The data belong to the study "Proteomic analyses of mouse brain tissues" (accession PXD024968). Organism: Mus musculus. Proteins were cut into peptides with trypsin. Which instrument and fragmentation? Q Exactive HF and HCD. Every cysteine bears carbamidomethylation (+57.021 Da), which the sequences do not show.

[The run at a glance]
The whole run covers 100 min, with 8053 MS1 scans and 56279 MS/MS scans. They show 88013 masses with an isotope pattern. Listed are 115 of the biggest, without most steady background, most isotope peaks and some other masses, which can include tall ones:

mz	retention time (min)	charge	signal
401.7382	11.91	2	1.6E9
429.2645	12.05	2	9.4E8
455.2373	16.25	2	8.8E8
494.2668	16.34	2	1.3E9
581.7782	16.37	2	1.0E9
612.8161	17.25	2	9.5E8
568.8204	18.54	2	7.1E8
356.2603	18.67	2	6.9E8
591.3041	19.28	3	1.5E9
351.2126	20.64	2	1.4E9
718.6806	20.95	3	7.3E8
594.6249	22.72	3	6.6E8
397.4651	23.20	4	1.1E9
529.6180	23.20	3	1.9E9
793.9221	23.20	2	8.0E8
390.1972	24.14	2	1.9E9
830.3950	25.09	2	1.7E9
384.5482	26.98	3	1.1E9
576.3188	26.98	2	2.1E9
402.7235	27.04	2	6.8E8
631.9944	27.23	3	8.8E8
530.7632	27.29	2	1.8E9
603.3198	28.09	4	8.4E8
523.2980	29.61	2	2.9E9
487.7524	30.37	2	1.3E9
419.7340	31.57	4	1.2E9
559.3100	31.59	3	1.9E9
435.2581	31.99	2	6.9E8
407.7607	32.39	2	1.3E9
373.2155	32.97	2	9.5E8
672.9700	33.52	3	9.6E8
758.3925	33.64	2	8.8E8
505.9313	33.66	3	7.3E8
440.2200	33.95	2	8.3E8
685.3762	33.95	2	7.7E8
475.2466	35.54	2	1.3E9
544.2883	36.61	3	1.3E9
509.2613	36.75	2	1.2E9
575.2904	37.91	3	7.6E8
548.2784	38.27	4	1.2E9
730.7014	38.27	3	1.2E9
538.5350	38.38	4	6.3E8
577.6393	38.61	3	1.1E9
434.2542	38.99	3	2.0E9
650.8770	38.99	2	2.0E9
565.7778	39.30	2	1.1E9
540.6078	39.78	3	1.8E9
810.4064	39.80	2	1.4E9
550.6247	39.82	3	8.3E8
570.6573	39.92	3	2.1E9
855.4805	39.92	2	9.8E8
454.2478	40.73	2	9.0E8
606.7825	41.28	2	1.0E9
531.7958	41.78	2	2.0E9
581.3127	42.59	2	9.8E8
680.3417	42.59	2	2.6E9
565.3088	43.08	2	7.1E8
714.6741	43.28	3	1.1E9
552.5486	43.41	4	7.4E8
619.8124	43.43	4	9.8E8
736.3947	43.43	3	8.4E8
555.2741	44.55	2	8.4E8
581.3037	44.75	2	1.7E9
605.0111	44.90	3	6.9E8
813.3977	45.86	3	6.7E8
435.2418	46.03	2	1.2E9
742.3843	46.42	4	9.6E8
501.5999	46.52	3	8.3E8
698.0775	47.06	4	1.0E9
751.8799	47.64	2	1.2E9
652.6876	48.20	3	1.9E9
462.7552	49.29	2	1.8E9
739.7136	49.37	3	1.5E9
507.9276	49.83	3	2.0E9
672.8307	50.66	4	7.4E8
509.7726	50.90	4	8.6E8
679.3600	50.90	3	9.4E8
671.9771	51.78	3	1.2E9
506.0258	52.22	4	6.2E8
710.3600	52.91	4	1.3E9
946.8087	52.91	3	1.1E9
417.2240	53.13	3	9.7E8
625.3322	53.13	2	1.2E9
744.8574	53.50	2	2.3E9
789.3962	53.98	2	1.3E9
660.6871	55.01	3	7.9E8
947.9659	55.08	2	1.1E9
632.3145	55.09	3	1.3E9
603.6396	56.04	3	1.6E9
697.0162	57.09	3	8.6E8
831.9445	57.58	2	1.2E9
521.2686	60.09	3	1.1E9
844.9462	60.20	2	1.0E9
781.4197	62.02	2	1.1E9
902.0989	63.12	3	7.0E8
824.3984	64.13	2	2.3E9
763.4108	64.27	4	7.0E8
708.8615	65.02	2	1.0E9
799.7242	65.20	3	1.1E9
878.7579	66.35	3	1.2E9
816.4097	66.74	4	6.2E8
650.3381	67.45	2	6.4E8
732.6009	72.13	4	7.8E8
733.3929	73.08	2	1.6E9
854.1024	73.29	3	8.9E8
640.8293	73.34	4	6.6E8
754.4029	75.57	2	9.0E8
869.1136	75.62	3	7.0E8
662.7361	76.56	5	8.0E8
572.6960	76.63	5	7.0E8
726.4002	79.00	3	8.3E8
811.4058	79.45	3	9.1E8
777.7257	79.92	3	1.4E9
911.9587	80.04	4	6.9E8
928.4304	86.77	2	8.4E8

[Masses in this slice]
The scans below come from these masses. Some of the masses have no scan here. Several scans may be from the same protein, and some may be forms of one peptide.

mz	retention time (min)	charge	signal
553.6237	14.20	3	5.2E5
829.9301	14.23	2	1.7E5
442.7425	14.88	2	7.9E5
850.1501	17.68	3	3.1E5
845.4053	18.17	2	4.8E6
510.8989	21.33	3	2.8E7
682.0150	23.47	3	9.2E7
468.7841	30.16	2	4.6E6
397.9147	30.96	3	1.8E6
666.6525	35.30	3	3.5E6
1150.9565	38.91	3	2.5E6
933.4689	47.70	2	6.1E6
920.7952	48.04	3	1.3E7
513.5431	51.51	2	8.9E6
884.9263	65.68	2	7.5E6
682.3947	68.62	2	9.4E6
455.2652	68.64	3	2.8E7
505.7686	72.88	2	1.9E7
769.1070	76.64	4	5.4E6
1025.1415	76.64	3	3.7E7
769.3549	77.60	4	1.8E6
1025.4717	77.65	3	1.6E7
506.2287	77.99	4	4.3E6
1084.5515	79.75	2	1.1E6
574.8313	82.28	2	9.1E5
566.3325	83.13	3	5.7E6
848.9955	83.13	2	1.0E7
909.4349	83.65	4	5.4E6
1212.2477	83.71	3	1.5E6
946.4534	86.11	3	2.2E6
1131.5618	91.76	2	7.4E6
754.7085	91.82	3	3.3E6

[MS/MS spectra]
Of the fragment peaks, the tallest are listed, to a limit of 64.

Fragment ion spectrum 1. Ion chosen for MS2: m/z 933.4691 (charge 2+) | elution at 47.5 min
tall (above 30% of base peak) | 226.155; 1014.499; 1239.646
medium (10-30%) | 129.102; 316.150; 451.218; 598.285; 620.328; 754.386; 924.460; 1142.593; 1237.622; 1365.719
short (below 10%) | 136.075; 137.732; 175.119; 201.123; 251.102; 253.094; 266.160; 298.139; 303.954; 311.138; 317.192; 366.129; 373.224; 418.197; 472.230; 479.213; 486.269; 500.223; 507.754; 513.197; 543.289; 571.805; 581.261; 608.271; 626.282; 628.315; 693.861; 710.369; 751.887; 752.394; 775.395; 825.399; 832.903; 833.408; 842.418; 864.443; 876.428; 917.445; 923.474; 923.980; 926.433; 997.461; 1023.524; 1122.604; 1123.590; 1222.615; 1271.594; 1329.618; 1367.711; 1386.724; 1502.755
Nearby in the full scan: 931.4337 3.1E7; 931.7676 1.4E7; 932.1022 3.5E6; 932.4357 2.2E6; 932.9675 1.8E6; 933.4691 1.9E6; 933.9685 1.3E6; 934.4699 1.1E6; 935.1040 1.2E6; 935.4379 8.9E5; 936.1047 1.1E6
Best hit: LSDYFPKPYPNPEAAR via the M+1 peak
Match confidence: strong
Alternatives: nothing close
Protein: Cytochrome c1, heme protein, mitochondrial (Cyc1, Q9D0M3)
Identified fragments: 1014.499 y9, 1239.646 y11, 226.155 internal PK, 754.386 y7, 620.328 y11^2, 316.150 b3, 451.218 a4, 924.460 p-17^2, 598.285 a5, 1142.593 y10, 175.119 y1, 693.861 y12^2, 479.213 b4, 1386.724 y12, 366.129 internal SDY, 775.395 y13^2, 317.192 y3, 917.445 y8, 543.289 y5, 876.428 y15^2, 298.139 b3-18, 373.224 internal FPK, 626.282 b5, 513.197 internal SDYF, 571.805 y10^2, 507.754 y9^2, 1222.615 y11-17, 136.075 Imm-Y, 486.269 internal PKPY, 833.408 y14^2 M+1, 311.138 internal YF, 997.461 y9-17, 608.271 b5-18, 832.903 y14^2, 201.123 b2

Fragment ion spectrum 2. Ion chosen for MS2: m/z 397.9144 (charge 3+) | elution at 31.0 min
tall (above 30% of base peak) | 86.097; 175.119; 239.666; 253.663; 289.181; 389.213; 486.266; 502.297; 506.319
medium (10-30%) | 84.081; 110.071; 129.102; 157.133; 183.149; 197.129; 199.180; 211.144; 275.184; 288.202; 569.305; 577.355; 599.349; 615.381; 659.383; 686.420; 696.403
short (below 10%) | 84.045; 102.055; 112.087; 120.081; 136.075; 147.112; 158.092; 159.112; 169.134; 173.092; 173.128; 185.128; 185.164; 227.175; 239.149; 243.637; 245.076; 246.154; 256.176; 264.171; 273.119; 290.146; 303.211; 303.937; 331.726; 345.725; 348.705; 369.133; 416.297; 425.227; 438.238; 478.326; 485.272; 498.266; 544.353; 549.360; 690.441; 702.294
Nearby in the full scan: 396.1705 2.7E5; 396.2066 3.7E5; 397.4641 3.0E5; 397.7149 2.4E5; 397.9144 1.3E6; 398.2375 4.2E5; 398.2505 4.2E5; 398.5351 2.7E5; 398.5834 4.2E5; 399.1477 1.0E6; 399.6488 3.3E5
Best hit: VRIHALLVDR
Match confidence: very strong
Alternatives: nothing close
Protein: Sarcalumenin (Srl, Q7TQ48)
Identified fragments: 86.097 Imm-L/I, 502.297 y4, 253.663 b4^2, 175.119 y1, 506.319 b4, 389.213 y3, 289.181 b5^2, 577.355 b5, 615.381 y5, 157.133 internal AL-28, 686.420 y6, 110.071 Imm-H, 199.180 internal LL-28, 273.119 y2-17, 345.725 b6^2, 120.081 b2-17^2, 690.441 b6, 290.146 y2, 549.360 a5, 227.175 internal LL, 478.326 a4, 239.149 b2-17, 158.092 y1-17, 256.176 b2, 112.087 Imm-R-17, 185.128 internal AL, 485.272 y4-17

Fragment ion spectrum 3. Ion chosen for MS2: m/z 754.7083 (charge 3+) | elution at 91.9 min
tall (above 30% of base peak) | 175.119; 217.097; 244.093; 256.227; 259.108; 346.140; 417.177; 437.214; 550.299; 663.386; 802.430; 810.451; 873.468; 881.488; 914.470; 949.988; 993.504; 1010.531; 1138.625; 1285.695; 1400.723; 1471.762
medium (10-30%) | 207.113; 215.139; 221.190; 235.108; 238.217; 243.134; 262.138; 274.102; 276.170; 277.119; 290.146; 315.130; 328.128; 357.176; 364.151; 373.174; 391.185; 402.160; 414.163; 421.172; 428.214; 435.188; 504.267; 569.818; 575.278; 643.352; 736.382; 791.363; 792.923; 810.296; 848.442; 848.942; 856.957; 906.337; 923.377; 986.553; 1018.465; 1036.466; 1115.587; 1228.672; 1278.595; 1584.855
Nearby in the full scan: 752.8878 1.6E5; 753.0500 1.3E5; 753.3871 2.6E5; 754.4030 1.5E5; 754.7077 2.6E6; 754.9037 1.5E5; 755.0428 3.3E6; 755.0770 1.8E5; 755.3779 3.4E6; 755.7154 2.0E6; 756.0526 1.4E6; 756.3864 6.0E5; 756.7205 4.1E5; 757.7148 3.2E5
Best hit: (ac)-SFSADQIADFKEAFLLFDR
Match confidence: very strong
Alternatives: nothing close
Protein: a variant or close relative of Myosin light chain 1/3, skeletal muscle isoform (Myl1, P05977)
Identified fragments: 1010.531 y8, 346.140 b3-18, 259.108 b2-18, 881.488 y7, 1471.762 y12, 810.451 y6, 550.299 y4, 175.119 y1, 663.386 y5, 993.504 y17^2, 244.093 internal DQ, 437.214 y3, 1138.625 y9, 1400.723 y11, 949.988 y16^2, 1285.695 y10, 914.470 y15^2, 217.097 internal FS-18, 417.177 b4-18, 736.382 y12^2, 315.130 internal ADQ, 856.957 y14^2, 848.942 y14-17^2 M+1, 207.113 internal FS-28, 277.119 b2, 402.160 internal SADQ, 792.923 y13^2, 643.352 y10^2, 235.108 internal FS, 848.442 y14-17^2, 364.151 b3, 428.214 internal ADQI, 569.818 y9^2, 357.176 internal DQI, 274.102 internal SAD, 791.363 b7, 1584.855 y13, 276.170 internal FK, 435.188 b4, 421.172 internal FSAD, 290.146 y2
Likely interfering peptide: QFEM(ox)EELILELAAQVLEDK [z=3] - 262.138 y2, 391.185 y3, 504.267 y4, 802.430 y7, 810.296 b6, 873.468 y8, 923.377 b7, 986.553 y9, 1036.466 b8, 1228.672 y11, 1278.595 b10

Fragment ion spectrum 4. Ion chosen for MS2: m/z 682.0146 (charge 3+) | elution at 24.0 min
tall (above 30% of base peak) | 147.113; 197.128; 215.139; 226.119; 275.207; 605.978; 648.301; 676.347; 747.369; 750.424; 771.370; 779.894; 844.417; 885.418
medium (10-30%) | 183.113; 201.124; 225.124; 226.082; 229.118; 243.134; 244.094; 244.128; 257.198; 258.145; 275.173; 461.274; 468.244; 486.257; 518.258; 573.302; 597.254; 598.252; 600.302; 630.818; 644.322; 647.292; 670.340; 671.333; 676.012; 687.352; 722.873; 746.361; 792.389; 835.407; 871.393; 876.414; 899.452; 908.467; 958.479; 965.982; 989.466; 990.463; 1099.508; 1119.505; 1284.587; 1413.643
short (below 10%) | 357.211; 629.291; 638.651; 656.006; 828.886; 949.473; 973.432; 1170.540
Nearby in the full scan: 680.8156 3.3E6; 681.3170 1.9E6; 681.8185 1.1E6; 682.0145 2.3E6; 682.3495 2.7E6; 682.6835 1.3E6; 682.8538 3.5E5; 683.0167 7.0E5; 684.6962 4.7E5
Best hit: no reliable match

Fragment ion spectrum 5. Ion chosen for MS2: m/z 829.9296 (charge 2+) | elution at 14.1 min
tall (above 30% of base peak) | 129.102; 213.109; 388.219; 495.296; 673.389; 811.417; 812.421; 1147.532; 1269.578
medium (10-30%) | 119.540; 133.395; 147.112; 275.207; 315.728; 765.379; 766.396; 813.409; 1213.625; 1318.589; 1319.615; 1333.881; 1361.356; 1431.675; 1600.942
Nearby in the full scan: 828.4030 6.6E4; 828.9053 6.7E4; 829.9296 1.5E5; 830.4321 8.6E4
Best hit: KVLGNPSNEEMNAKK
Match confidence: strong
Alternatives: nothing close
Protein: Myosin light chain 1/3, skeletal muscle isoform (Myl1, P05977)
Identified fragments: 129.102 y1-18, 1147.532 y10, 495.296 b5-17, 147.112 y1, 1318.589 y12, 1431.675 y13, 275.207 y2

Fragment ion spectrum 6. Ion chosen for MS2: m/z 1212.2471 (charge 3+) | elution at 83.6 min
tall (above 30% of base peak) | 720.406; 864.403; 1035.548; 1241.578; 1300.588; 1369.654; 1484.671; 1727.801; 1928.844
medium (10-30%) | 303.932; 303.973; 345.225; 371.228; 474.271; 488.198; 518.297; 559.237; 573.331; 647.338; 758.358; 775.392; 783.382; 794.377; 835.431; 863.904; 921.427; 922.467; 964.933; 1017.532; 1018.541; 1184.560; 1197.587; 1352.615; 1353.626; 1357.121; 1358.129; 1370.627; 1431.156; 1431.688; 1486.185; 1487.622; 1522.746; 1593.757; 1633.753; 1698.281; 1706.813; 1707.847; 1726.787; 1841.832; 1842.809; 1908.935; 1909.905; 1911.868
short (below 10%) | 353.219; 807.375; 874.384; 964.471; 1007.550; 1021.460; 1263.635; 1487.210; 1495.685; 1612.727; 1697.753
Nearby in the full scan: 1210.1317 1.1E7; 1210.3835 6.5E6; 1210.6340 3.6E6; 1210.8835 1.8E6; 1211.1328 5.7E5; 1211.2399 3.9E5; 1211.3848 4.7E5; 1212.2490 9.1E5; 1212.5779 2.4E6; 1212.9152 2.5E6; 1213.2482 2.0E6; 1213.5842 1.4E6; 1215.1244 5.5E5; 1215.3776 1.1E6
Best hit: KIEFEQFLPMMQAISN(deam)NKDQGGYEDFVEGLR
Match confidence: strong
Alternatives: nothing close
Protein: Myosin light chain 1/3, skeletal muscle isoform (Myl1, P05977)
Identified fragments: 1035.548 b8, 720.406 y6, 1300.588 y23^2, 1484.671 y13, 864.403 y15^2 M+1, 1928.844 y17, 1241.578 y11, 1369.654 y12, 1727.801 y15 M+1, 922.467 b7, 863.904 y15^2, 964.933 y17^2, 1726.787 y15, 345.225 y3, 1841.832 y16, 488.198 internal PMMQ, 371.228 b3, 647.338 b5, 1184.560 y10, 1353.626 y12-17 M+1, 1593.757 b13, 559.237 internal PMMQA, 835.431 y7, 1352.615 y12-17, 1522.746 b12, 758.358 b6-17, 775.392 b6, 573.331 y5, 474.271 y4, 1908.935 b16, 1018.541 b8-17, 1017.532 b8-18, 1911.868 y17-17, 518.297 b4, 1486.185 y26-17^2, 1357.121 y24^2, 1197.587 b20^2, 921.427 y16^2, 1007.550 a8, 1263.635 b10, 353.219 b3-18, 964.471 y8, 1021.460 y18^2

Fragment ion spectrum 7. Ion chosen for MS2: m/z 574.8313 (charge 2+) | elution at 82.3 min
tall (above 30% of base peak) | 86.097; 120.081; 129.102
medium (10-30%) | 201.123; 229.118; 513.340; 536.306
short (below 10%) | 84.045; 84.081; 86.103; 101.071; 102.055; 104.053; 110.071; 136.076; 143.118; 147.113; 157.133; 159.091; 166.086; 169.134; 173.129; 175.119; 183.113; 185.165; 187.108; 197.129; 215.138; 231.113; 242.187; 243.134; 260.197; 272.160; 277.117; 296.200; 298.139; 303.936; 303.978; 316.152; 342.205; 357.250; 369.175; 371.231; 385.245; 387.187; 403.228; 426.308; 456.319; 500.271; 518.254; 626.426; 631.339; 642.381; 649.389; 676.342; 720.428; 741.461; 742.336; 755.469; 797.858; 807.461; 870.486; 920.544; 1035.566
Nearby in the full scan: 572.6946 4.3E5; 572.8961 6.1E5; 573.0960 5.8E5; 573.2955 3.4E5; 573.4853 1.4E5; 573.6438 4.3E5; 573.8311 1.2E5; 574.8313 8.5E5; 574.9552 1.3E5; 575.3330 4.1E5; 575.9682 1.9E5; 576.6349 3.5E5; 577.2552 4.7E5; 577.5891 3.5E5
Best hit: IDLSAIKIEF
Match confidence: very strong
Alternatives: nothing close
Protein: Myosin light chain 1/3, skeletal muscle isoform (Myl1, P05977)
Identified fragments: 86.097 Imm-L/I, 120.081 Imm-F, 229.118 b2, 201.123 a2, 536.306 y4, 84.081 Imm-K-17, 166.086 y1, 807.461 y7, 242.187 internal IK, 84.045 Imm-E-18, 720.428 y6, 649.389 y5, 387.187 internal DLSA, 500.271 b5, 243.134 internal IE, 272.160 internal LSA, 102.055 Imm-E, 426.308 internal AIKI, 316.152 internal DLS, 277.117 y2-18, 298.139 internal DLS-18, 342.205 b3, 371.231 b7^2, 385.245 internal LSAI, 215.138 internal IE-28, 1035.566 y9, 920.544 y8

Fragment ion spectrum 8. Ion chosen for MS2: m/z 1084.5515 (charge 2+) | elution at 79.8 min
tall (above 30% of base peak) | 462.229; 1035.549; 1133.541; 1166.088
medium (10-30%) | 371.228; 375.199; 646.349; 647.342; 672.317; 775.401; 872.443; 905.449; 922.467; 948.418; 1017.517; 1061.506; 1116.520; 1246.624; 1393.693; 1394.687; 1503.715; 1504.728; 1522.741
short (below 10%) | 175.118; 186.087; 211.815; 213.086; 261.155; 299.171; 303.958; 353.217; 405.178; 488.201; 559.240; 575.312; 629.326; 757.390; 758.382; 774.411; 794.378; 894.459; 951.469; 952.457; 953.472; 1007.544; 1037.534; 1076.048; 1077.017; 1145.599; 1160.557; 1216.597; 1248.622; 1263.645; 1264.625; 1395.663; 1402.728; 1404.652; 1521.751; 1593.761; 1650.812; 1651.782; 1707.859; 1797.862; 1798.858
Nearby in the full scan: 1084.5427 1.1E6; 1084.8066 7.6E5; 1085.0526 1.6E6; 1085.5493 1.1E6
Against scan 6, the neutral mass is about 1466.63 Da lighter. The peaks in common include that scan's b3, b5, b6, b7, b8, b10 and b12. Shifted by that mass: scan 6's y16 to 375.199 (y3 here).
Best hit: KIEFEQFLPMMQAISNNK
Match confidence: very strong
Alternatives: nothing close
Protein: Myosin light chain 1/3, skeletal muscle isoform (Myl1, P05977)
Identified fragments: 1133.541 y10, 1035.549 b8, 462.229 y4, 1246.624 y11, 1394.687 b11, 922.467 b7, 1393.693 y12, 647.342 b5, 1116.520 y10-17, 646.349 y6, 1504.728 b12-18, 672.317 internal PMMQAI, 375.199 y3, 775.401 b6, 1522.741 b12, 371.228 b3, 905.449 y8, 559.240 internal PMMQA, 575.312 y5, 405.178 internal FEQ, 488.201 internal PMMQ, 261.155 y2, 1798.858 y15 M+1, 353.217 b3-18, 774.411 y7, 757.390 b6-18, 1797.862 y15, 1521.751 y13, 1263.645 b10, 629.326 b5-18

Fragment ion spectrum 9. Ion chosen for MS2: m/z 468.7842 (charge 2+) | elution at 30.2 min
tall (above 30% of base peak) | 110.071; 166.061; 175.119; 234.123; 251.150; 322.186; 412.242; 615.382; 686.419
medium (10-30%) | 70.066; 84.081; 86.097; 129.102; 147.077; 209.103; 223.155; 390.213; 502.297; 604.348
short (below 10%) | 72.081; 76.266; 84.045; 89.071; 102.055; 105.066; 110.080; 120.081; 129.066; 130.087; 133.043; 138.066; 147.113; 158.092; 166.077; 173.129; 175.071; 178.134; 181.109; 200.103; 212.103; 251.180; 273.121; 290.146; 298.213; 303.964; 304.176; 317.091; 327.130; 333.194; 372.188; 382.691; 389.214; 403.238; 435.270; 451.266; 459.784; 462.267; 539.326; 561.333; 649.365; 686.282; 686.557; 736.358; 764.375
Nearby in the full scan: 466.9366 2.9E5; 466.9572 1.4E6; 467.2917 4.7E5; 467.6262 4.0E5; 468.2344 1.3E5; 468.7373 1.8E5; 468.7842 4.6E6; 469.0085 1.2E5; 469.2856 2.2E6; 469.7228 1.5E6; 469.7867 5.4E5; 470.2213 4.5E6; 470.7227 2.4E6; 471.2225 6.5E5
Against scan 2, the neutral mass is about 255.17 Da lighter. Recurring here: scan 2's y1, y2, y3, y4, y5 and y6. Moved by the same mass: that scan's b4 to 251.150 (b2 here), b5 to 322.186 (b3 here), b6 to 435.270 (b4 here).
Best hit: IHALLVDR
Match confidence: very strong
Alternatives: nothing close
Protein: Sarcalumenin (Srl, Q7TQ48)
Identified fragments: 686.419 y6, 412.242 y7^2, 251.150 b2, 110.071 Imm-H, 615.382 y5, 175.119 y1, 322.186 b3, 223.155 a2, 209.103 internal HA, 86.097 Imm-L/I, 502.297 y4, 389.214 y3, 181.109 internal HA-28, 72.081 Imm-V, 298.213 internal ALL, 435.270 b4, 304.176 b3-18, 403.238 y7-18^2, 290.146 y2, 372.188 y3-17, 273.121 y2-17, 158.092 y1-17, 459.784 p-18^2

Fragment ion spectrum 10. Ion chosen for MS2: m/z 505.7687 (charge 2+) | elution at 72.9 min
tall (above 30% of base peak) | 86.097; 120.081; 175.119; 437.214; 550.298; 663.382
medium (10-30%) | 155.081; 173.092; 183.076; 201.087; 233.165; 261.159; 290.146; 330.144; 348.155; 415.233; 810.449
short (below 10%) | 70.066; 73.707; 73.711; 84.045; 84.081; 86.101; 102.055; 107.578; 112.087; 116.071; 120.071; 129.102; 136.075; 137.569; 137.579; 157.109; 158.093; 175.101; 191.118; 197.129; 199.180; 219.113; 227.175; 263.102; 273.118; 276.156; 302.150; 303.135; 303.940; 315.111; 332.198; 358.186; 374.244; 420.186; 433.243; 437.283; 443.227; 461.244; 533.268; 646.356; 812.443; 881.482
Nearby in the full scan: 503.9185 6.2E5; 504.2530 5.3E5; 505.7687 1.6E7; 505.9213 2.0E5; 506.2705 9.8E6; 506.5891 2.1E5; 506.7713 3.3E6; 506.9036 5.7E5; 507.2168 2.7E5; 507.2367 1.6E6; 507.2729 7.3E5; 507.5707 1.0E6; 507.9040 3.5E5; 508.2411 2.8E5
Relative to scan 3, this peptide measures about 1251.58 Da lighter. Shared peaks include scan 3's y1, y2, y3, y4, y5, y6 and y7.
Best hit: EAFLLFDR
Match confidence: very strong
Alternatives: nothing close
Protein: Myosin light chain 1/3, skeletal muscle isoform (Myl1, P05977) (or a close relative)
Identified fragments: 550.298 y4, 120.081 Imm-F, 86.097 Imm-L/I, 437.214 y3, 663.382 y5, 175.119 y1, 201.087 b2, 173.092 a2, 233.165 internal FL-28, 810.449 y6, 183.076 b2-18, 330.144 b3-18, 348.155 b3, 290.146 y2, 261.159 internal FL, 102.055 a1, 443.227 b4-18, 420.186 y3-17, 199.180 internal LL-28, 273.118 y2-17, 533.268 y4-17, 84.045 Imm-E-18, 227.175 internal LL, 191.118 internal AF-28, 219.113 internal AF, 158.093 y1-17, 881.482 y7, 332.198 y5^2, 461.244 b4, 374.244 internal FLL, 263.102 internal FD, 157.109 y1-18, 112.087 Imm-R-17, 646.356 y5-17, 433.243 a4

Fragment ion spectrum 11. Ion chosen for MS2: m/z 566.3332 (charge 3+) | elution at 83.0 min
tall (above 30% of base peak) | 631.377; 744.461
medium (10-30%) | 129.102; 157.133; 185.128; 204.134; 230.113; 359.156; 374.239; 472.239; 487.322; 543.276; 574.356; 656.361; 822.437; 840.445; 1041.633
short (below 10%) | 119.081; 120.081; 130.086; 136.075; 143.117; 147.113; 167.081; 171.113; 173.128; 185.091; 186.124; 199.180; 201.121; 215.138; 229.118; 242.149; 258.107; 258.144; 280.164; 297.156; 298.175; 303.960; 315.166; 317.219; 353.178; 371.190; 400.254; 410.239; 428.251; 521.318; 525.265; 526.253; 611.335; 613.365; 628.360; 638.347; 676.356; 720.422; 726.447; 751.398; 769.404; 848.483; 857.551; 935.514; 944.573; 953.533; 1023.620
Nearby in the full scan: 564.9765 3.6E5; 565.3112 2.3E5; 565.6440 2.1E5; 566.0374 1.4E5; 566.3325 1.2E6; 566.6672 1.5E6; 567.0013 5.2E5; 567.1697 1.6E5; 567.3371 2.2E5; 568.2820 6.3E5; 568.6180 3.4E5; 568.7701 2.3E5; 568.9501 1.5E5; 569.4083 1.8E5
Best hit: AITQELPSLLGSIGLGK
Match confidence: very strong
Alternatives: nothing close
Protein: Sarcalumenin (Srl, Q7TQ48)
Identified fragments: 631.377 y7, 744.461 y8, 157.133 a2, 374.239 y4, 656.361 b6, 543.276 b5, 204.134 y2, 359.156 internal TQE, 185.128 b2, 230.113 internal TQ, 574.356 y6, 1041.633 y11, 840.445 b8, 472.239 internal ITQE, 822.437 b8-18, 129.102 y1-18, 487.322 y5, 953.533 b9, 638.347 b6-18, 613.365 y7-18, 317.219 y3, 935.514 b9-18, 944.573 y10, 1023.620 y11-18, 315.166 internal GSIG, 171.113 internal LG, 857.551 y9, 147.113 y1, 201.121 internal SL, 143.117 internal LG-28, 185.091 internal PS, 280.164 internal LPS-18, 173.128 internal SL-28, 521.318 y11^2, 167.081 internal PS-18, 525.265 b5-18, 130.086 y1-17, 258.107 internal QE, 526.253 b5-17, 298.175 internal LPS, 258.144 internal LGS, 371.190 internal QEL, 186.124 y2-18, 726.447 y8-18, 215.138 internal IT

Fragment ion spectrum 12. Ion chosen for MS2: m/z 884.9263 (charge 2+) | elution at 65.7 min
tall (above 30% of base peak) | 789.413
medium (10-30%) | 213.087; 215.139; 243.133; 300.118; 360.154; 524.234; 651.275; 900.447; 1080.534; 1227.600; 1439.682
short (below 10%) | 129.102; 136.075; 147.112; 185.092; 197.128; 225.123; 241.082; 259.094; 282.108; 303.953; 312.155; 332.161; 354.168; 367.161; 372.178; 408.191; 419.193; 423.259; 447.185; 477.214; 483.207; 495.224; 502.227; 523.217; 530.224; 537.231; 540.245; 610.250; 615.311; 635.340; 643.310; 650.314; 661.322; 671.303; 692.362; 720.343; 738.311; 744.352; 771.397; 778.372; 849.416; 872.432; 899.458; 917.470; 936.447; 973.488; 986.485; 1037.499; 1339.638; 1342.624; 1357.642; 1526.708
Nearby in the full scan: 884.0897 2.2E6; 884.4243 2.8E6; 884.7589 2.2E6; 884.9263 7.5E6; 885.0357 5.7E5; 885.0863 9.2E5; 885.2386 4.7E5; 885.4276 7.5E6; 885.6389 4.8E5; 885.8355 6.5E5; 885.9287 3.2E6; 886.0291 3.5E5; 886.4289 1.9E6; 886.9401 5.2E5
Best hit: ELSPDFYQPGPDYIK
Match confidence: very strong
Alternatives: nothing close
Protein: Junctophilin-1 (Jph1, Q9ET80)
Identified fragments: 789.413 y7, 215.139 a2, 900.447 y8-17, 213.087 internal PD, 1080.534 y9, 1439.682 y12, 360.154 internal PDF, 243.133 b2, 300.118 internal SPD, 1227.600 y10, 651.275 internal PDFYQ, 524.234 b5-18, 312.155 b3-18, 225.123 b2-18, 720.343 y12^2, 643.310 internal PGPDYI, 899.458 y8-18, 692.362 y6, 771.397 y7-18, 147.112 y1, 635.340 y5, 1342.624 y11, 423.259 y3, 530.224 internal PGPDY, 129.102 y1-18, 917.470 y8, 523.217 internal PDFY, 1526.708 y13, 185.092 internal SP, 136.075 Imm-Y, 367.161 internal PGPD, 447.185 internal SPDF, 671.303 b6-18, 282.108 internal SPD-18
Likely interfering peptide: ELEEISERLEEAGGATSAQIEM(ox)NK [z=3] - 372.178 b3, 408.191 y3, 537.231 y4, 650.314 y5, 778.372 y6, 849.416 y7, 936.447 y8, 1357.642 b11

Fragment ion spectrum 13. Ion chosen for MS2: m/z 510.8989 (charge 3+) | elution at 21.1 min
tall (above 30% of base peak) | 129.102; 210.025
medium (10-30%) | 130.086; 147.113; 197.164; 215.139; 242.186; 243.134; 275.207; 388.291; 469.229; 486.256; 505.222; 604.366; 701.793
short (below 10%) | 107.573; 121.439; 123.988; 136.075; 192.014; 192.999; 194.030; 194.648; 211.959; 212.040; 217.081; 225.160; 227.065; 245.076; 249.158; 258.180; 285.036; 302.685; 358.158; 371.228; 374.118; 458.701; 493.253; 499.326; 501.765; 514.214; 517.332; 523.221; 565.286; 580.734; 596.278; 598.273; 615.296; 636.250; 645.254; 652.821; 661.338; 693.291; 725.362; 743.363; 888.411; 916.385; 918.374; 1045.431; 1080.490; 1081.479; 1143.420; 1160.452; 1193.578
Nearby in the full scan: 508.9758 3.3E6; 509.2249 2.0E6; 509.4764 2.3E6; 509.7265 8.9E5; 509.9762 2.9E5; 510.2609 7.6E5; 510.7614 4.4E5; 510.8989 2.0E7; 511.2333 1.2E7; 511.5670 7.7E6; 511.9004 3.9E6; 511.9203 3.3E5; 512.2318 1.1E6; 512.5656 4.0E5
Best hit: unknown

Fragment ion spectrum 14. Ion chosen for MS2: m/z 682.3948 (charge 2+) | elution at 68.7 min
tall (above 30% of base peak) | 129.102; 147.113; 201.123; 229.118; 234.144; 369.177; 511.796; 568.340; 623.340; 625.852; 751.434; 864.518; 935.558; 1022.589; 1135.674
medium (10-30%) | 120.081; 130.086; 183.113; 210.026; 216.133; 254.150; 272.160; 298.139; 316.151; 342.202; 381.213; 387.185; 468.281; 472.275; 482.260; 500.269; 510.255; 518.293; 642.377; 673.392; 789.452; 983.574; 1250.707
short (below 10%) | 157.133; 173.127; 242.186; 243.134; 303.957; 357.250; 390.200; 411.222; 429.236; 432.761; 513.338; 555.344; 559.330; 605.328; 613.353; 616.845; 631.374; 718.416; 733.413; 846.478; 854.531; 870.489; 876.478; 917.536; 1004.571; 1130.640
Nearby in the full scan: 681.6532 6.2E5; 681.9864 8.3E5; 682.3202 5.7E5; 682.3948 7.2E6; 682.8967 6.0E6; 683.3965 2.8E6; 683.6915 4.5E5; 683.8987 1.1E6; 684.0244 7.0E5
Compared with scan 7, this peptide measures about 215.13 Da heavier. Recurring here: that scan's b2, b3 and b5. Shifted by that mass: scan 7's y1 to 381.213 (y3 here), y4 to 751.434 (y6 here), y5 to 864.518 (y7 here), y6 to 935.558 (y8 here), y7 to 1022.589 (y9 here).
Best hit: IDLSAIKIEFSK
Match confidence: very strong
Alternatives: nothing close
Protein: Myosin light chain 1/3, skeletal muscle isoform (Myl1, P05977)
Identified fragments: 229.118 b2, 1022.589 y9, 568.340 y10^2, 751.434 y6, 201.123 a2, 935.558 y8, 864.518 y7, 129.102 y1-18, 625.852 y11^2, 623.340 y5, 511.796 y9^2, 147.113 y1, 234.144 y2, 1135.674 y10, 381.213 y3, 510.255 y4, 1250.707 y11, 387.185 internal DLSA, 500.269 b5, 130.086 y1-17, 342.202 b3, 254.150 internal LSA-18, 482.260 b5-18, 216.133 y2-18, 298.139 internal DLS-18, 983.574 b9, 272.160 internal LSA, 673.392 p-18^2, 316.151 internal DLS, 518.293 internal KIEF, 468.281 y8^2, 472.275 a5, 120.081 Imm-F, 613.353 b6, 411.222 b4-18, 917.536 y8-18, 605.328 y5-18, 429.236 b4, 559.330 y10-18^2, 1130.640 b10, 243.134 internal IE, 242.186 internal IK, 854.531 b8, 616.845 y11-18^2, 432.761 y7^2, 1004.571 y9-18, 390.200 internal IEF

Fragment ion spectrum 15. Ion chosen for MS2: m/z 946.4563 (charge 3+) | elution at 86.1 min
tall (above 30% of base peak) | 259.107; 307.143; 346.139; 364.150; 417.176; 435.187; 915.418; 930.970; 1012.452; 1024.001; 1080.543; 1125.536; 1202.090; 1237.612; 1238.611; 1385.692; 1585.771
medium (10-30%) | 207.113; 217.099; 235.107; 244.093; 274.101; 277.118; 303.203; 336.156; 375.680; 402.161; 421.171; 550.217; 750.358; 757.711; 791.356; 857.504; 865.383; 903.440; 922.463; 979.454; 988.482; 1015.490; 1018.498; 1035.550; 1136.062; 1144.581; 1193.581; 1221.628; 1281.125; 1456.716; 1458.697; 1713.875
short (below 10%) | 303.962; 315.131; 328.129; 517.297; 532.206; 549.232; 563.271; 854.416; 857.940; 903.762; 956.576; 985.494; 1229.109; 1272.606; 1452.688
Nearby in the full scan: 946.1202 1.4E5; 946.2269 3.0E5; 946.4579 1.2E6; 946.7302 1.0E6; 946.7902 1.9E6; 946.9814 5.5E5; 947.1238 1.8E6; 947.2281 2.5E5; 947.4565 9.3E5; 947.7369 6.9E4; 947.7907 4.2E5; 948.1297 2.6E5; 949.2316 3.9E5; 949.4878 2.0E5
Compared with scan 3, the neutral mass is about 575.24 Da heavier. Shared peaks include that scan's b2, b3, b4 and b7. Shifted by that mass: that scan's y1 to 750.358 (y6 here), y2 to 865.383 (y7 here), y3 to 1012.452 (y8 here), y4 to 1125.536 (y9 here), y5 to 1238.611 (y10 here).
Best hit: (ac)-SFSADQIADFKEAFLLFDRTGECK
Match confidence: very strong
Alternatives: nothing close
Protein: a variant or close relative of Myosin light chain 1/3, skeletal muscle isoform (Myl1, P05977)
Identified fragments: 346.139 b3-18, 1024.001 y17^2, 417.176 b4-18, 259.107 b2-18, 1012.452 y8, 1238.611 y10, 1125.536 y9, 1202.090 y20^2, 1080.543 y18^2, 364.150 b3, 930.970 y15^2, 307.143 y2, 1585.771 y13, 1385.692 y11, 435.187 b4, 1237.612 y21^2, 750.358 y6, 277.118 b2, 1136.062 y19-17^2, 988.482 y16^2, 1456.716 y12, 421.171 internal FSAD, 1281.125 y22^2, 550.217 b5, 865.383 y7, 244.093 internal DQ, 791.356 b7, 1144.581 y19^2, 217.099 internal FS-18, 922.463 y15-17^2, 402.161 internal SADQ, 1193.581 y20-17^2, 274.101 internal SAD, 235.107 internal FS, 336.156 a3, 1713.875 y14, 903.440 y23^3, 375.680 y6^2, 1015.490 y17-17^2, 207.113 internal FS-28, 854.416 y22^3, 563.271 y9^2, 532.206 b5-18, 315.131 internal ADQ, 1272.606 y22-17^2

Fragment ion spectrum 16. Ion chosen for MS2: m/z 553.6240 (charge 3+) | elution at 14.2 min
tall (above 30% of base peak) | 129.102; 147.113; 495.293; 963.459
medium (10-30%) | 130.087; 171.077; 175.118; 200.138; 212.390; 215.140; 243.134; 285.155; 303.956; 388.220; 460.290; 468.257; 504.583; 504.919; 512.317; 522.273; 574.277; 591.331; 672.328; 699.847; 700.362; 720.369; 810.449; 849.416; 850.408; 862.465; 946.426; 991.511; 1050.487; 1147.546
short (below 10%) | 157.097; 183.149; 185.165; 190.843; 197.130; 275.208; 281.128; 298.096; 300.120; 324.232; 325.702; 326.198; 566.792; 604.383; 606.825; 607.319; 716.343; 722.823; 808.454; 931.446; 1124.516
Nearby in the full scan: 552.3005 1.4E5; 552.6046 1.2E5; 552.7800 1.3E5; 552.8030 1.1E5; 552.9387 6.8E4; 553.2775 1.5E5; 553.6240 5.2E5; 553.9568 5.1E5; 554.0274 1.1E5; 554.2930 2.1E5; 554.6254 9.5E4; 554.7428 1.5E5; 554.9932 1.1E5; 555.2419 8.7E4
Same neutral mass as scan 5, in a different charge state and at about the same time. Shared peaks include scan 5's y1, y2 and y10.
Best hit: KVLGNPSNEEMNAKK
Match confidence: very strong
Alternatives: nothing close
Protein: Myosin light chain 1/3, skeletal muscle isoform (Myl1, P05977)
Identified fragments: 129.102 y1-18, 495.293 b5-17, 147.113 y1, 963.459 y8, 512.317 b5, 574.277 y10^2, 849.416 y7, 720.369 y6, 946.426 y8-17, 130.087 y1-17, 591.331 y5, 1147.546 y10, 460.290 y4, 810.449 b8, 285.155 internal LGN, 1050.487 y9, 716.343 y13^2, 275.208 y2, 324.232 b3-17

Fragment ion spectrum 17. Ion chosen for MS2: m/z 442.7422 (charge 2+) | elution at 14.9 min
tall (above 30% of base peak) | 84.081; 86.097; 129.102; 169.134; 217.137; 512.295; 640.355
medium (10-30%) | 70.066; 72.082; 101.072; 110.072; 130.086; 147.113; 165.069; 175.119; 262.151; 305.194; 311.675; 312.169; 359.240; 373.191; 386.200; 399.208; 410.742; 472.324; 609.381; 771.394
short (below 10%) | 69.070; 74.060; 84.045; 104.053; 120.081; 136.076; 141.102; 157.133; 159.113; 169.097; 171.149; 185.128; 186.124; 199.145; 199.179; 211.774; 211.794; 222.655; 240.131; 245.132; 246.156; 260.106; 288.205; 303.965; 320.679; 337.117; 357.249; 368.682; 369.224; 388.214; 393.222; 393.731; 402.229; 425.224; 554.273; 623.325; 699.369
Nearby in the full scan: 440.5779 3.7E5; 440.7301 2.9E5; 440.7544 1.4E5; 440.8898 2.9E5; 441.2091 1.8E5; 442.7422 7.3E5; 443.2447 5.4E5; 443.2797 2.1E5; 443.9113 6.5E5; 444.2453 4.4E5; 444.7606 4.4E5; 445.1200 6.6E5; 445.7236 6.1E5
Best hit: IMQIHSR
Match confidence: very strong
Alternatives: nothing close
Protein: 26S proteasome regulatory subunit 6A (Psmc3, O88685)
Identified fragments: 86.097 Imm-L/I, 217.137 a2, 640.355 y5, 512.295 y4, 399.208 y3, 110.072 Imm-H, 175.119 y1, 386.200 y6^2, 101.072 Imm-Q, 311.675 y5-18^2, 312.169 b5^2, 771.394 y6, 262.151 y2, 373.191 b3, 104.053 Imm-M, 84.045 Imm-Q-17, 260.106 internal MQ, 245.132 b2, 320.679 y5^2

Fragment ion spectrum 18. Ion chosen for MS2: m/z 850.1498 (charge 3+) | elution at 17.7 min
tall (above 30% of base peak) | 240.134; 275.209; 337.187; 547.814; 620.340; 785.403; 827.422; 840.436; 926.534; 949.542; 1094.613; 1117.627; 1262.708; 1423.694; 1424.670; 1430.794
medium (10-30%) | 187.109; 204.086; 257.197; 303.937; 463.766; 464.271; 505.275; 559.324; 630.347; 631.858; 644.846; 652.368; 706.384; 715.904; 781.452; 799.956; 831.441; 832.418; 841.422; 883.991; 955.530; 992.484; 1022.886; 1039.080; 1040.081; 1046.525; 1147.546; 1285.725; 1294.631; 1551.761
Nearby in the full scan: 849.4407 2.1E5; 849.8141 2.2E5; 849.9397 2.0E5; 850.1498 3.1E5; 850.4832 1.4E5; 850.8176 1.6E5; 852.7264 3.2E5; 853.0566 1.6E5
Best hit: DVKKPAAAPAPAPAPAPAPAKPKEEK via the M+1 peak
Match confidence: strong
Alternatives: nothing close
Protein: Myosin light chain 1/3, skeletal muscle isoform (Myl1, P05977)
Identified fragments: 1262.708 y12, 1094.613 y10, 949.542 b10, 1117.627 b12, 337.187 internal APAP, 240.134 internal PAA, 1430.794 y14, 547.814 y10^2, 926.534 y8, 631.858 y12^2, 715.904 y14^2, 1285.725 b14, 630.347 y5, 1039.080 y22^2, 781.452 b8, 799.956 y16^2, 464.271 y8^2 M+1, 559.324 b12^2, 883.991 y18^2, 187.109 a2, 505.275 internal PAPAPA, 463.766 y8^2

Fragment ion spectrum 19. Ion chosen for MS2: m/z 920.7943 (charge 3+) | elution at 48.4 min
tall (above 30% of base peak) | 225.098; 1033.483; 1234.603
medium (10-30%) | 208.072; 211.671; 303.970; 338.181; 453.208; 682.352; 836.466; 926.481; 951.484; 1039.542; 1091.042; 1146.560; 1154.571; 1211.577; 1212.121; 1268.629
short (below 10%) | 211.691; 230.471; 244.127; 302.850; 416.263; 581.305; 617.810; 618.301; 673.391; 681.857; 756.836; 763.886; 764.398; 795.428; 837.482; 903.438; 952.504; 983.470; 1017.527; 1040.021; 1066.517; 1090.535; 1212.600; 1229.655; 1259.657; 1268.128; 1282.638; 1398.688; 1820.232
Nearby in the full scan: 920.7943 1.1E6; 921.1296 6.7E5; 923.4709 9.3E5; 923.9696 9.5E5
Best hit: SHIDKTLMLN(deam)EDKPADDYSAVLQR
Match confidence: strong
Alternatives: nothing close
Protein: Sarcalumenin (Srl, Q7TQ48)
Identified fragments: 1234.603 y11, 225.098 b2, 338.181 b3, 836.466 y7, 1091.042 y19^2 M+1, 682.352 b6, 951.484 y8, 453.208 b4, 1268.629 y22^2, 1039.542 b9, 926.481 b8, 1154.571 b10, 244.127 internal DK, 1090.535 y19^2, 681.857 y12^2, 763.886 b13^2, 795.428 b7, 673.391 y6, 617.810 y11^2, 983.470 y17^2, 581.305 b5, 416.263 y3, 1040.021 y18^2, 1066.517 y9

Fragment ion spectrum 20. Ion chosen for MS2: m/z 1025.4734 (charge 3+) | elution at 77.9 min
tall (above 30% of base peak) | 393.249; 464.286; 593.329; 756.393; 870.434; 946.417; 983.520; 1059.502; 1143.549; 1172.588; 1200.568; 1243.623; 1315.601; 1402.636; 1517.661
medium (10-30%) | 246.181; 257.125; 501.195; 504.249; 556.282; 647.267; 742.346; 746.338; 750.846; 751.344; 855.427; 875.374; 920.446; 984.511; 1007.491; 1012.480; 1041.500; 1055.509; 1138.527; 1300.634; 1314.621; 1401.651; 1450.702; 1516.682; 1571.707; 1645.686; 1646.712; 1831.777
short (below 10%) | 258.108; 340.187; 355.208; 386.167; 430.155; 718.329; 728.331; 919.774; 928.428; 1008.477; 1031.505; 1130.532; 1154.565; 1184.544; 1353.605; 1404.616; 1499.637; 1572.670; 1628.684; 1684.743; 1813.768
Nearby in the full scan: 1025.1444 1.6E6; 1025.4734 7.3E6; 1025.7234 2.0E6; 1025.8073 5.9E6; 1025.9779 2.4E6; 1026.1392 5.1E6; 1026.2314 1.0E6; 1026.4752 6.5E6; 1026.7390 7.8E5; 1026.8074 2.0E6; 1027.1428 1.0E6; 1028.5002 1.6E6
Best hit: MKEEEVEALLAGQEDSN(deam)GCINYEAFVK
Match confidence: strong
Alternatives: nothing close
Protein: Myosin light chain 1/3, skeletal muscle isoform (Myl1, P05977)
Identified fragments: 1059.502 b9, 870.434 y7, 1200.568 y10, 1172.588 b10, 1315.601 y11, 946.417 b8, 464.286 y4, 1517.661 y13, 1402.636 y12, 983.520 y8, 1143.549 y9, 1243.623 b11, 593.329 y5, 393.249 y3, 756.393 y6, 1646.712 y14, 246.181 y2, 746.338 b6, 875.374 b7, 647.267 b5, 1831.777 y16, 1300.634 b12, 257.125 internal AGQ, 1041.500 b9-18, 501.195 b4-17, 1499.637 y13-18, 1628.684 y14-18, 1813.768 y16-18, 1031.505 a9, 430.155 internal GQED, 386.167 internal AGQE, 1154.565 b10-18, 258.108 internal QE, 728.331 b6-18

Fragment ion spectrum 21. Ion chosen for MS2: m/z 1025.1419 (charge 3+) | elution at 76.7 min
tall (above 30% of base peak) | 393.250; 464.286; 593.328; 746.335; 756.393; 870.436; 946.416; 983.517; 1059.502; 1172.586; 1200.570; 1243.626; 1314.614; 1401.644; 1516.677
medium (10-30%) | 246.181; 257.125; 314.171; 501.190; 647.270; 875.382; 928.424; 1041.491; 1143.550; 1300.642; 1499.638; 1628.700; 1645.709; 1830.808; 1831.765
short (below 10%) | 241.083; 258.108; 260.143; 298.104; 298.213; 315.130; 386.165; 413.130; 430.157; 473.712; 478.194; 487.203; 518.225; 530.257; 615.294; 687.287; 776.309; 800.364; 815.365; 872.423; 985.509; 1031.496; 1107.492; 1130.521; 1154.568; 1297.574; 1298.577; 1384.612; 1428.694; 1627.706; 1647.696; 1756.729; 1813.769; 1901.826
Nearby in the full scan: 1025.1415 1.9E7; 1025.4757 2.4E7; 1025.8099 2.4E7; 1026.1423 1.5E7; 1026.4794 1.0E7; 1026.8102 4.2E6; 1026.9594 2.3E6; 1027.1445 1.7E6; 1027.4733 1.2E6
Compared with scan 20, the neutral mass is about 0.99 Da lighter. Shared peaks include that scan's y3, y4, y5, y6, y7, y8, y9 and y10. Moved by the same mass: that scan's y11 to 1314.614, y12 to 1401.644, y13 to 1516.677, y14 to 1645.709, y16 to 1830.808.
Best hit: MKEEEVEALLAGQEDSNGCINYEAFVK
Match confidence: very strong
Alternatives: nothing close
Protein: Myosin light chain 1/3, skeletal muscle isoform (Myl1, P05977)
Identified fragments: 1059.502 b9, 1200.570 y10, 870.436 y7, 1172.586 b10, 464.286 y4, 983.517 y8, 946.416 b8, 1516.677 y13, 1243.626 b11, 1401.644 y12, 593.328 y5, 393.250 y3, 1314.614 y11, 756.393 y6, 746.335 b6, 1143.550 y9, 246.181 y2, 1645.709 y14, 875.382 b7, 1830.808 y16, 647.270 b5, 257.125 internal AGQ, 1628.700 y14-17, 1499.638 y13-17, 1300.642 b12, 1041.491 b9-18, 314.171 internal EAL, 1813.769 y16-17, 1901.826 y17, 386.165 internal AGQE, 518.225 b4, 260.143 b2, 430.157 internal GQED, 1154.568 b10-18, 315.130 b5-18^2, 1428.694 b13, 258.108 internal QE, 478.194 internal NYEA, 1627.706 y14-18, 530.257 b9^2, 487.203 internal EEEV, 1298.577 y11-17 M+1, 1384.612 y12-17, 1756.729 y15-17, 1297.574 y11-17, 298.213 internal ALL, 473.712 b8^2

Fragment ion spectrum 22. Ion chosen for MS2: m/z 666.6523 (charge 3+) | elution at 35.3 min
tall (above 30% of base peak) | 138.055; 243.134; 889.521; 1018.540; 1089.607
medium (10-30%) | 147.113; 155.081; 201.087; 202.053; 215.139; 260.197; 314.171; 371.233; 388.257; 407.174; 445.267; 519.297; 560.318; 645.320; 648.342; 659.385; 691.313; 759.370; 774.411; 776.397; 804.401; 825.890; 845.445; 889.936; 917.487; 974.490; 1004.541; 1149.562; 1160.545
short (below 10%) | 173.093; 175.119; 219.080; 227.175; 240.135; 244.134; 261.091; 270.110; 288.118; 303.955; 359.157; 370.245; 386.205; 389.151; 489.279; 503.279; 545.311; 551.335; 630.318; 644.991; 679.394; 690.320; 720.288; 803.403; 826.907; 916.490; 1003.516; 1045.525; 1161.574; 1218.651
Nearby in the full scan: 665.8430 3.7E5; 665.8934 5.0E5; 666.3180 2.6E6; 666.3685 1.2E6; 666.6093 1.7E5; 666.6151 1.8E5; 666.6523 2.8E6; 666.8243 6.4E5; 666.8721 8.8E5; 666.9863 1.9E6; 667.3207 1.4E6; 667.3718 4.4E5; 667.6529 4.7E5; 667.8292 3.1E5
Best hit: AM(ox)KDEEKMELQEMQLK via the M+1 peak
Match confidence: strong
Alternatives: nothing close
Protein: Tropomyosin beta chain (Tpm2, P58774)
Identified fragments: 776.397 y6, 759.370 y6-17, 648.342 y5, 260.197 y2, 889.936 y14^2, 147.113 y1, 155.081 b2-64, 519.297 y4, 645.320 p-64^3 M+1, 1149.562 y9, 388.257 y3, 825.890 y13^2, 371.233 y3-17, 644.991 p-64^3, 219.080 b2, 370.245 y3-18, 720.288 b6, 389.151 internal QEM
Likely interfering peptide: ATDAEADVASLNR [z=2] - 173.093 b2, 175.119 y1, 288.118 b3, 359.157 b4, 489.279 y4, 560.318 y5, 659.385 y6, 774.411 y7, 845.445 y8, 974.490 y9, 1045.525 y10

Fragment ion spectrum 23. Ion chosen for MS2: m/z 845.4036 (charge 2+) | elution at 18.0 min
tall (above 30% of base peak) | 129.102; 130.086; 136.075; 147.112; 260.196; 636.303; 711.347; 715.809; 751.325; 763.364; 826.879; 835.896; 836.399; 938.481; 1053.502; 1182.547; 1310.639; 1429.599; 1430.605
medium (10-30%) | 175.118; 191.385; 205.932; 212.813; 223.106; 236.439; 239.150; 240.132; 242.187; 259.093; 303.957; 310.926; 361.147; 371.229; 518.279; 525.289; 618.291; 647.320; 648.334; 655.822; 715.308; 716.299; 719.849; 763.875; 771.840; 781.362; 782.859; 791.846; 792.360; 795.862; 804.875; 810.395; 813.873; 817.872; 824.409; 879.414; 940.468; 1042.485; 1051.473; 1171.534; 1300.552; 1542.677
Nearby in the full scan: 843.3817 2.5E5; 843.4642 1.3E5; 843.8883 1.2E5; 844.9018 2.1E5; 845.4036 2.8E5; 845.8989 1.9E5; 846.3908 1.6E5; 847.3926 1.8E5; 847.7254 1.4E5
Best hit: YSQKEDKYEEEIK via the M+1 peak
Match confidence: strong
Alternatives: nothing close
Protein: Tropomyosin alpha-1 chain (Tpm1, P58771) (or a close relative)
Identified fragments: 260.196 y2, 129.102 y1-18, 1182.547 y9, 147.112 y1, 836.399 p-17^2, 835.896 p-18^2, 1053.502 y8, 938.481 y7, 1430.605 b11 M+1, 1429.599 b11, 763.364 y12^2, 711.347 y11-17^2, 136.075 Imm-Y, 1310.639 y10, 751.325 b6, 715.809 b11^2 M+1, 130.086 y1-17, 636.303 b5, 518.279 y4, 715.308 b11^2, 361.147 b3-18, 1300.552 b10, 810.395 y6, 655.822 y10^2, 223.106 a2, 647.320 y5, 771.840 b12^2, 1042.485 b8, 792.360 y6-18, 879.414 b7, 1542.677 b12, 719.849 y11^2, 371.229 y3-18, 259.093 internal EE, 1171.534 b9, 242.187 y2-18, 618.291 b5-18

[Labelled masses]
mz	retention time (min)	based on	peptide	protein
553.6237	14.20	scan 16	KVLGNPSNEEMNAKK	Myl1
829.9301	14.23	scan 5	KVLGNPSNEEMNAKK	Myl1
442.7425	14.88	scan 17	IMQIHSR	Psmc3
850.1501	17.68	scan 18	DVKKPAAAPAPAPAPAPAPAKPKEEK via the M+1 peak	Myl1
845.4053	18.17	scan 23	YSQKEDKYEEEIK via the M+1 peak	Tpm1 (or a close relative)
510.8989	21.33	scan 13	not assigned	-
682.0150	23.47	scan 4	not assigned	-
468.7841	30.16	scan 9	IHALLVDR	Srl
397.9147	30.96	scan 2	VRIHALLVDR	Srl
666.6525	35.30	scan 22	AM(ox)KDEEKMELQEMQLK via the M+1 peak	Tpm2
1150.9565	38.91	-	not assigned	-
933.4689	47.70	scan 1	LSDYFPKPYPNPEAAR via the M+1 peak	Cyc1
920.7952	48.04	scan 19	SHIDKTLMLN(deam)EDKPADDYSAVLQR	Srl
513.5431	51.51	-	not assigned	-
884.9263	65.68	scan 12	ELSPDFYQPGPDYIK	Jph1
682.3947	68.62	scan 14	IDLSAIKIEFSK	Myl1
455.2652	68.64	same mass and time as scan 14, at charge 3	IDLSAIKIEFSK	Myl1
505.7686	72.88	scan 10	EAFLLFDR	Myl1 (or a close relative)
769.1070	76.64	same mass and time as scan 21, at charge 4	MKEEEVEALLAGQEDSNGCINYEAFVK	Myl1
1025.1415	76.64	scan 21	MKEEEVEALLAGQEDSNGCINYEAFVK	Myl1
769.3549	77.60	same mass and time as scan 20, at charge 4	MKEEEVEALLAGQEDSN(deam)GCINYEAFVK	Myl1
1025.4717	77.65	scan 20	MKEEEVEALLAGQEDSN(deam)GCINYEAFVK	Myl1
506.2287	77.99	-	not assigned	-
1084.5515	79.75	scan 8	KIEFEQFLPMMQAISNNK	Myl1
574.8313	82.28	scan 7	IDLSAIKIEF	Myl1
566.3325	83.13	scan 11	AITQELPSLLGSIGLGK	Srl
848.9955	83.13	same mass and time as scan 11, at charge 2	AITQELPSLLGSIGLGK	Srl
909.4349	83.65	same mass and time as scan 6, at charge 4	KIEFEQFLPMMQAISN(deam)NKDQGGYEDFVEGLR	Myl1
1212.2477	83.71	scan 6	KIEFEQFLPMMQAISN(deam)NKDQGGYEDFVEGLR	Myl1
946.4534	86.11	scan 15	(ac)-SFSADQIADFKEAFLLFDRTGECK	a variant or close relative of Myl1
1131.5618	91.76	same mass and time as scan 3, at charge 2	(ac)-SFSADQIADFKEAFLLFDR	a variant or close relative of Myl1
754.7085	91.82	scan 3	(ac)-SFSADQIADFKEAFLLFDR	a variant or close relative of Myl1

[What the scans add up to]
- Scans 2, 9, 11 and 19: 4 peptides of Sarcalumenin (Srl, Q7TQ48). These scans cover residues 35-58, 339-348 and 433-449 of its 472 residues.
- Scans 3, 5, 6, 7, 8, 10, 14, 15, 16, 18, 20 and 21: 10 peptides of Myosin light chain 1/3, skeletal muscle isoform (Myl1, P05977) or of its close relatives.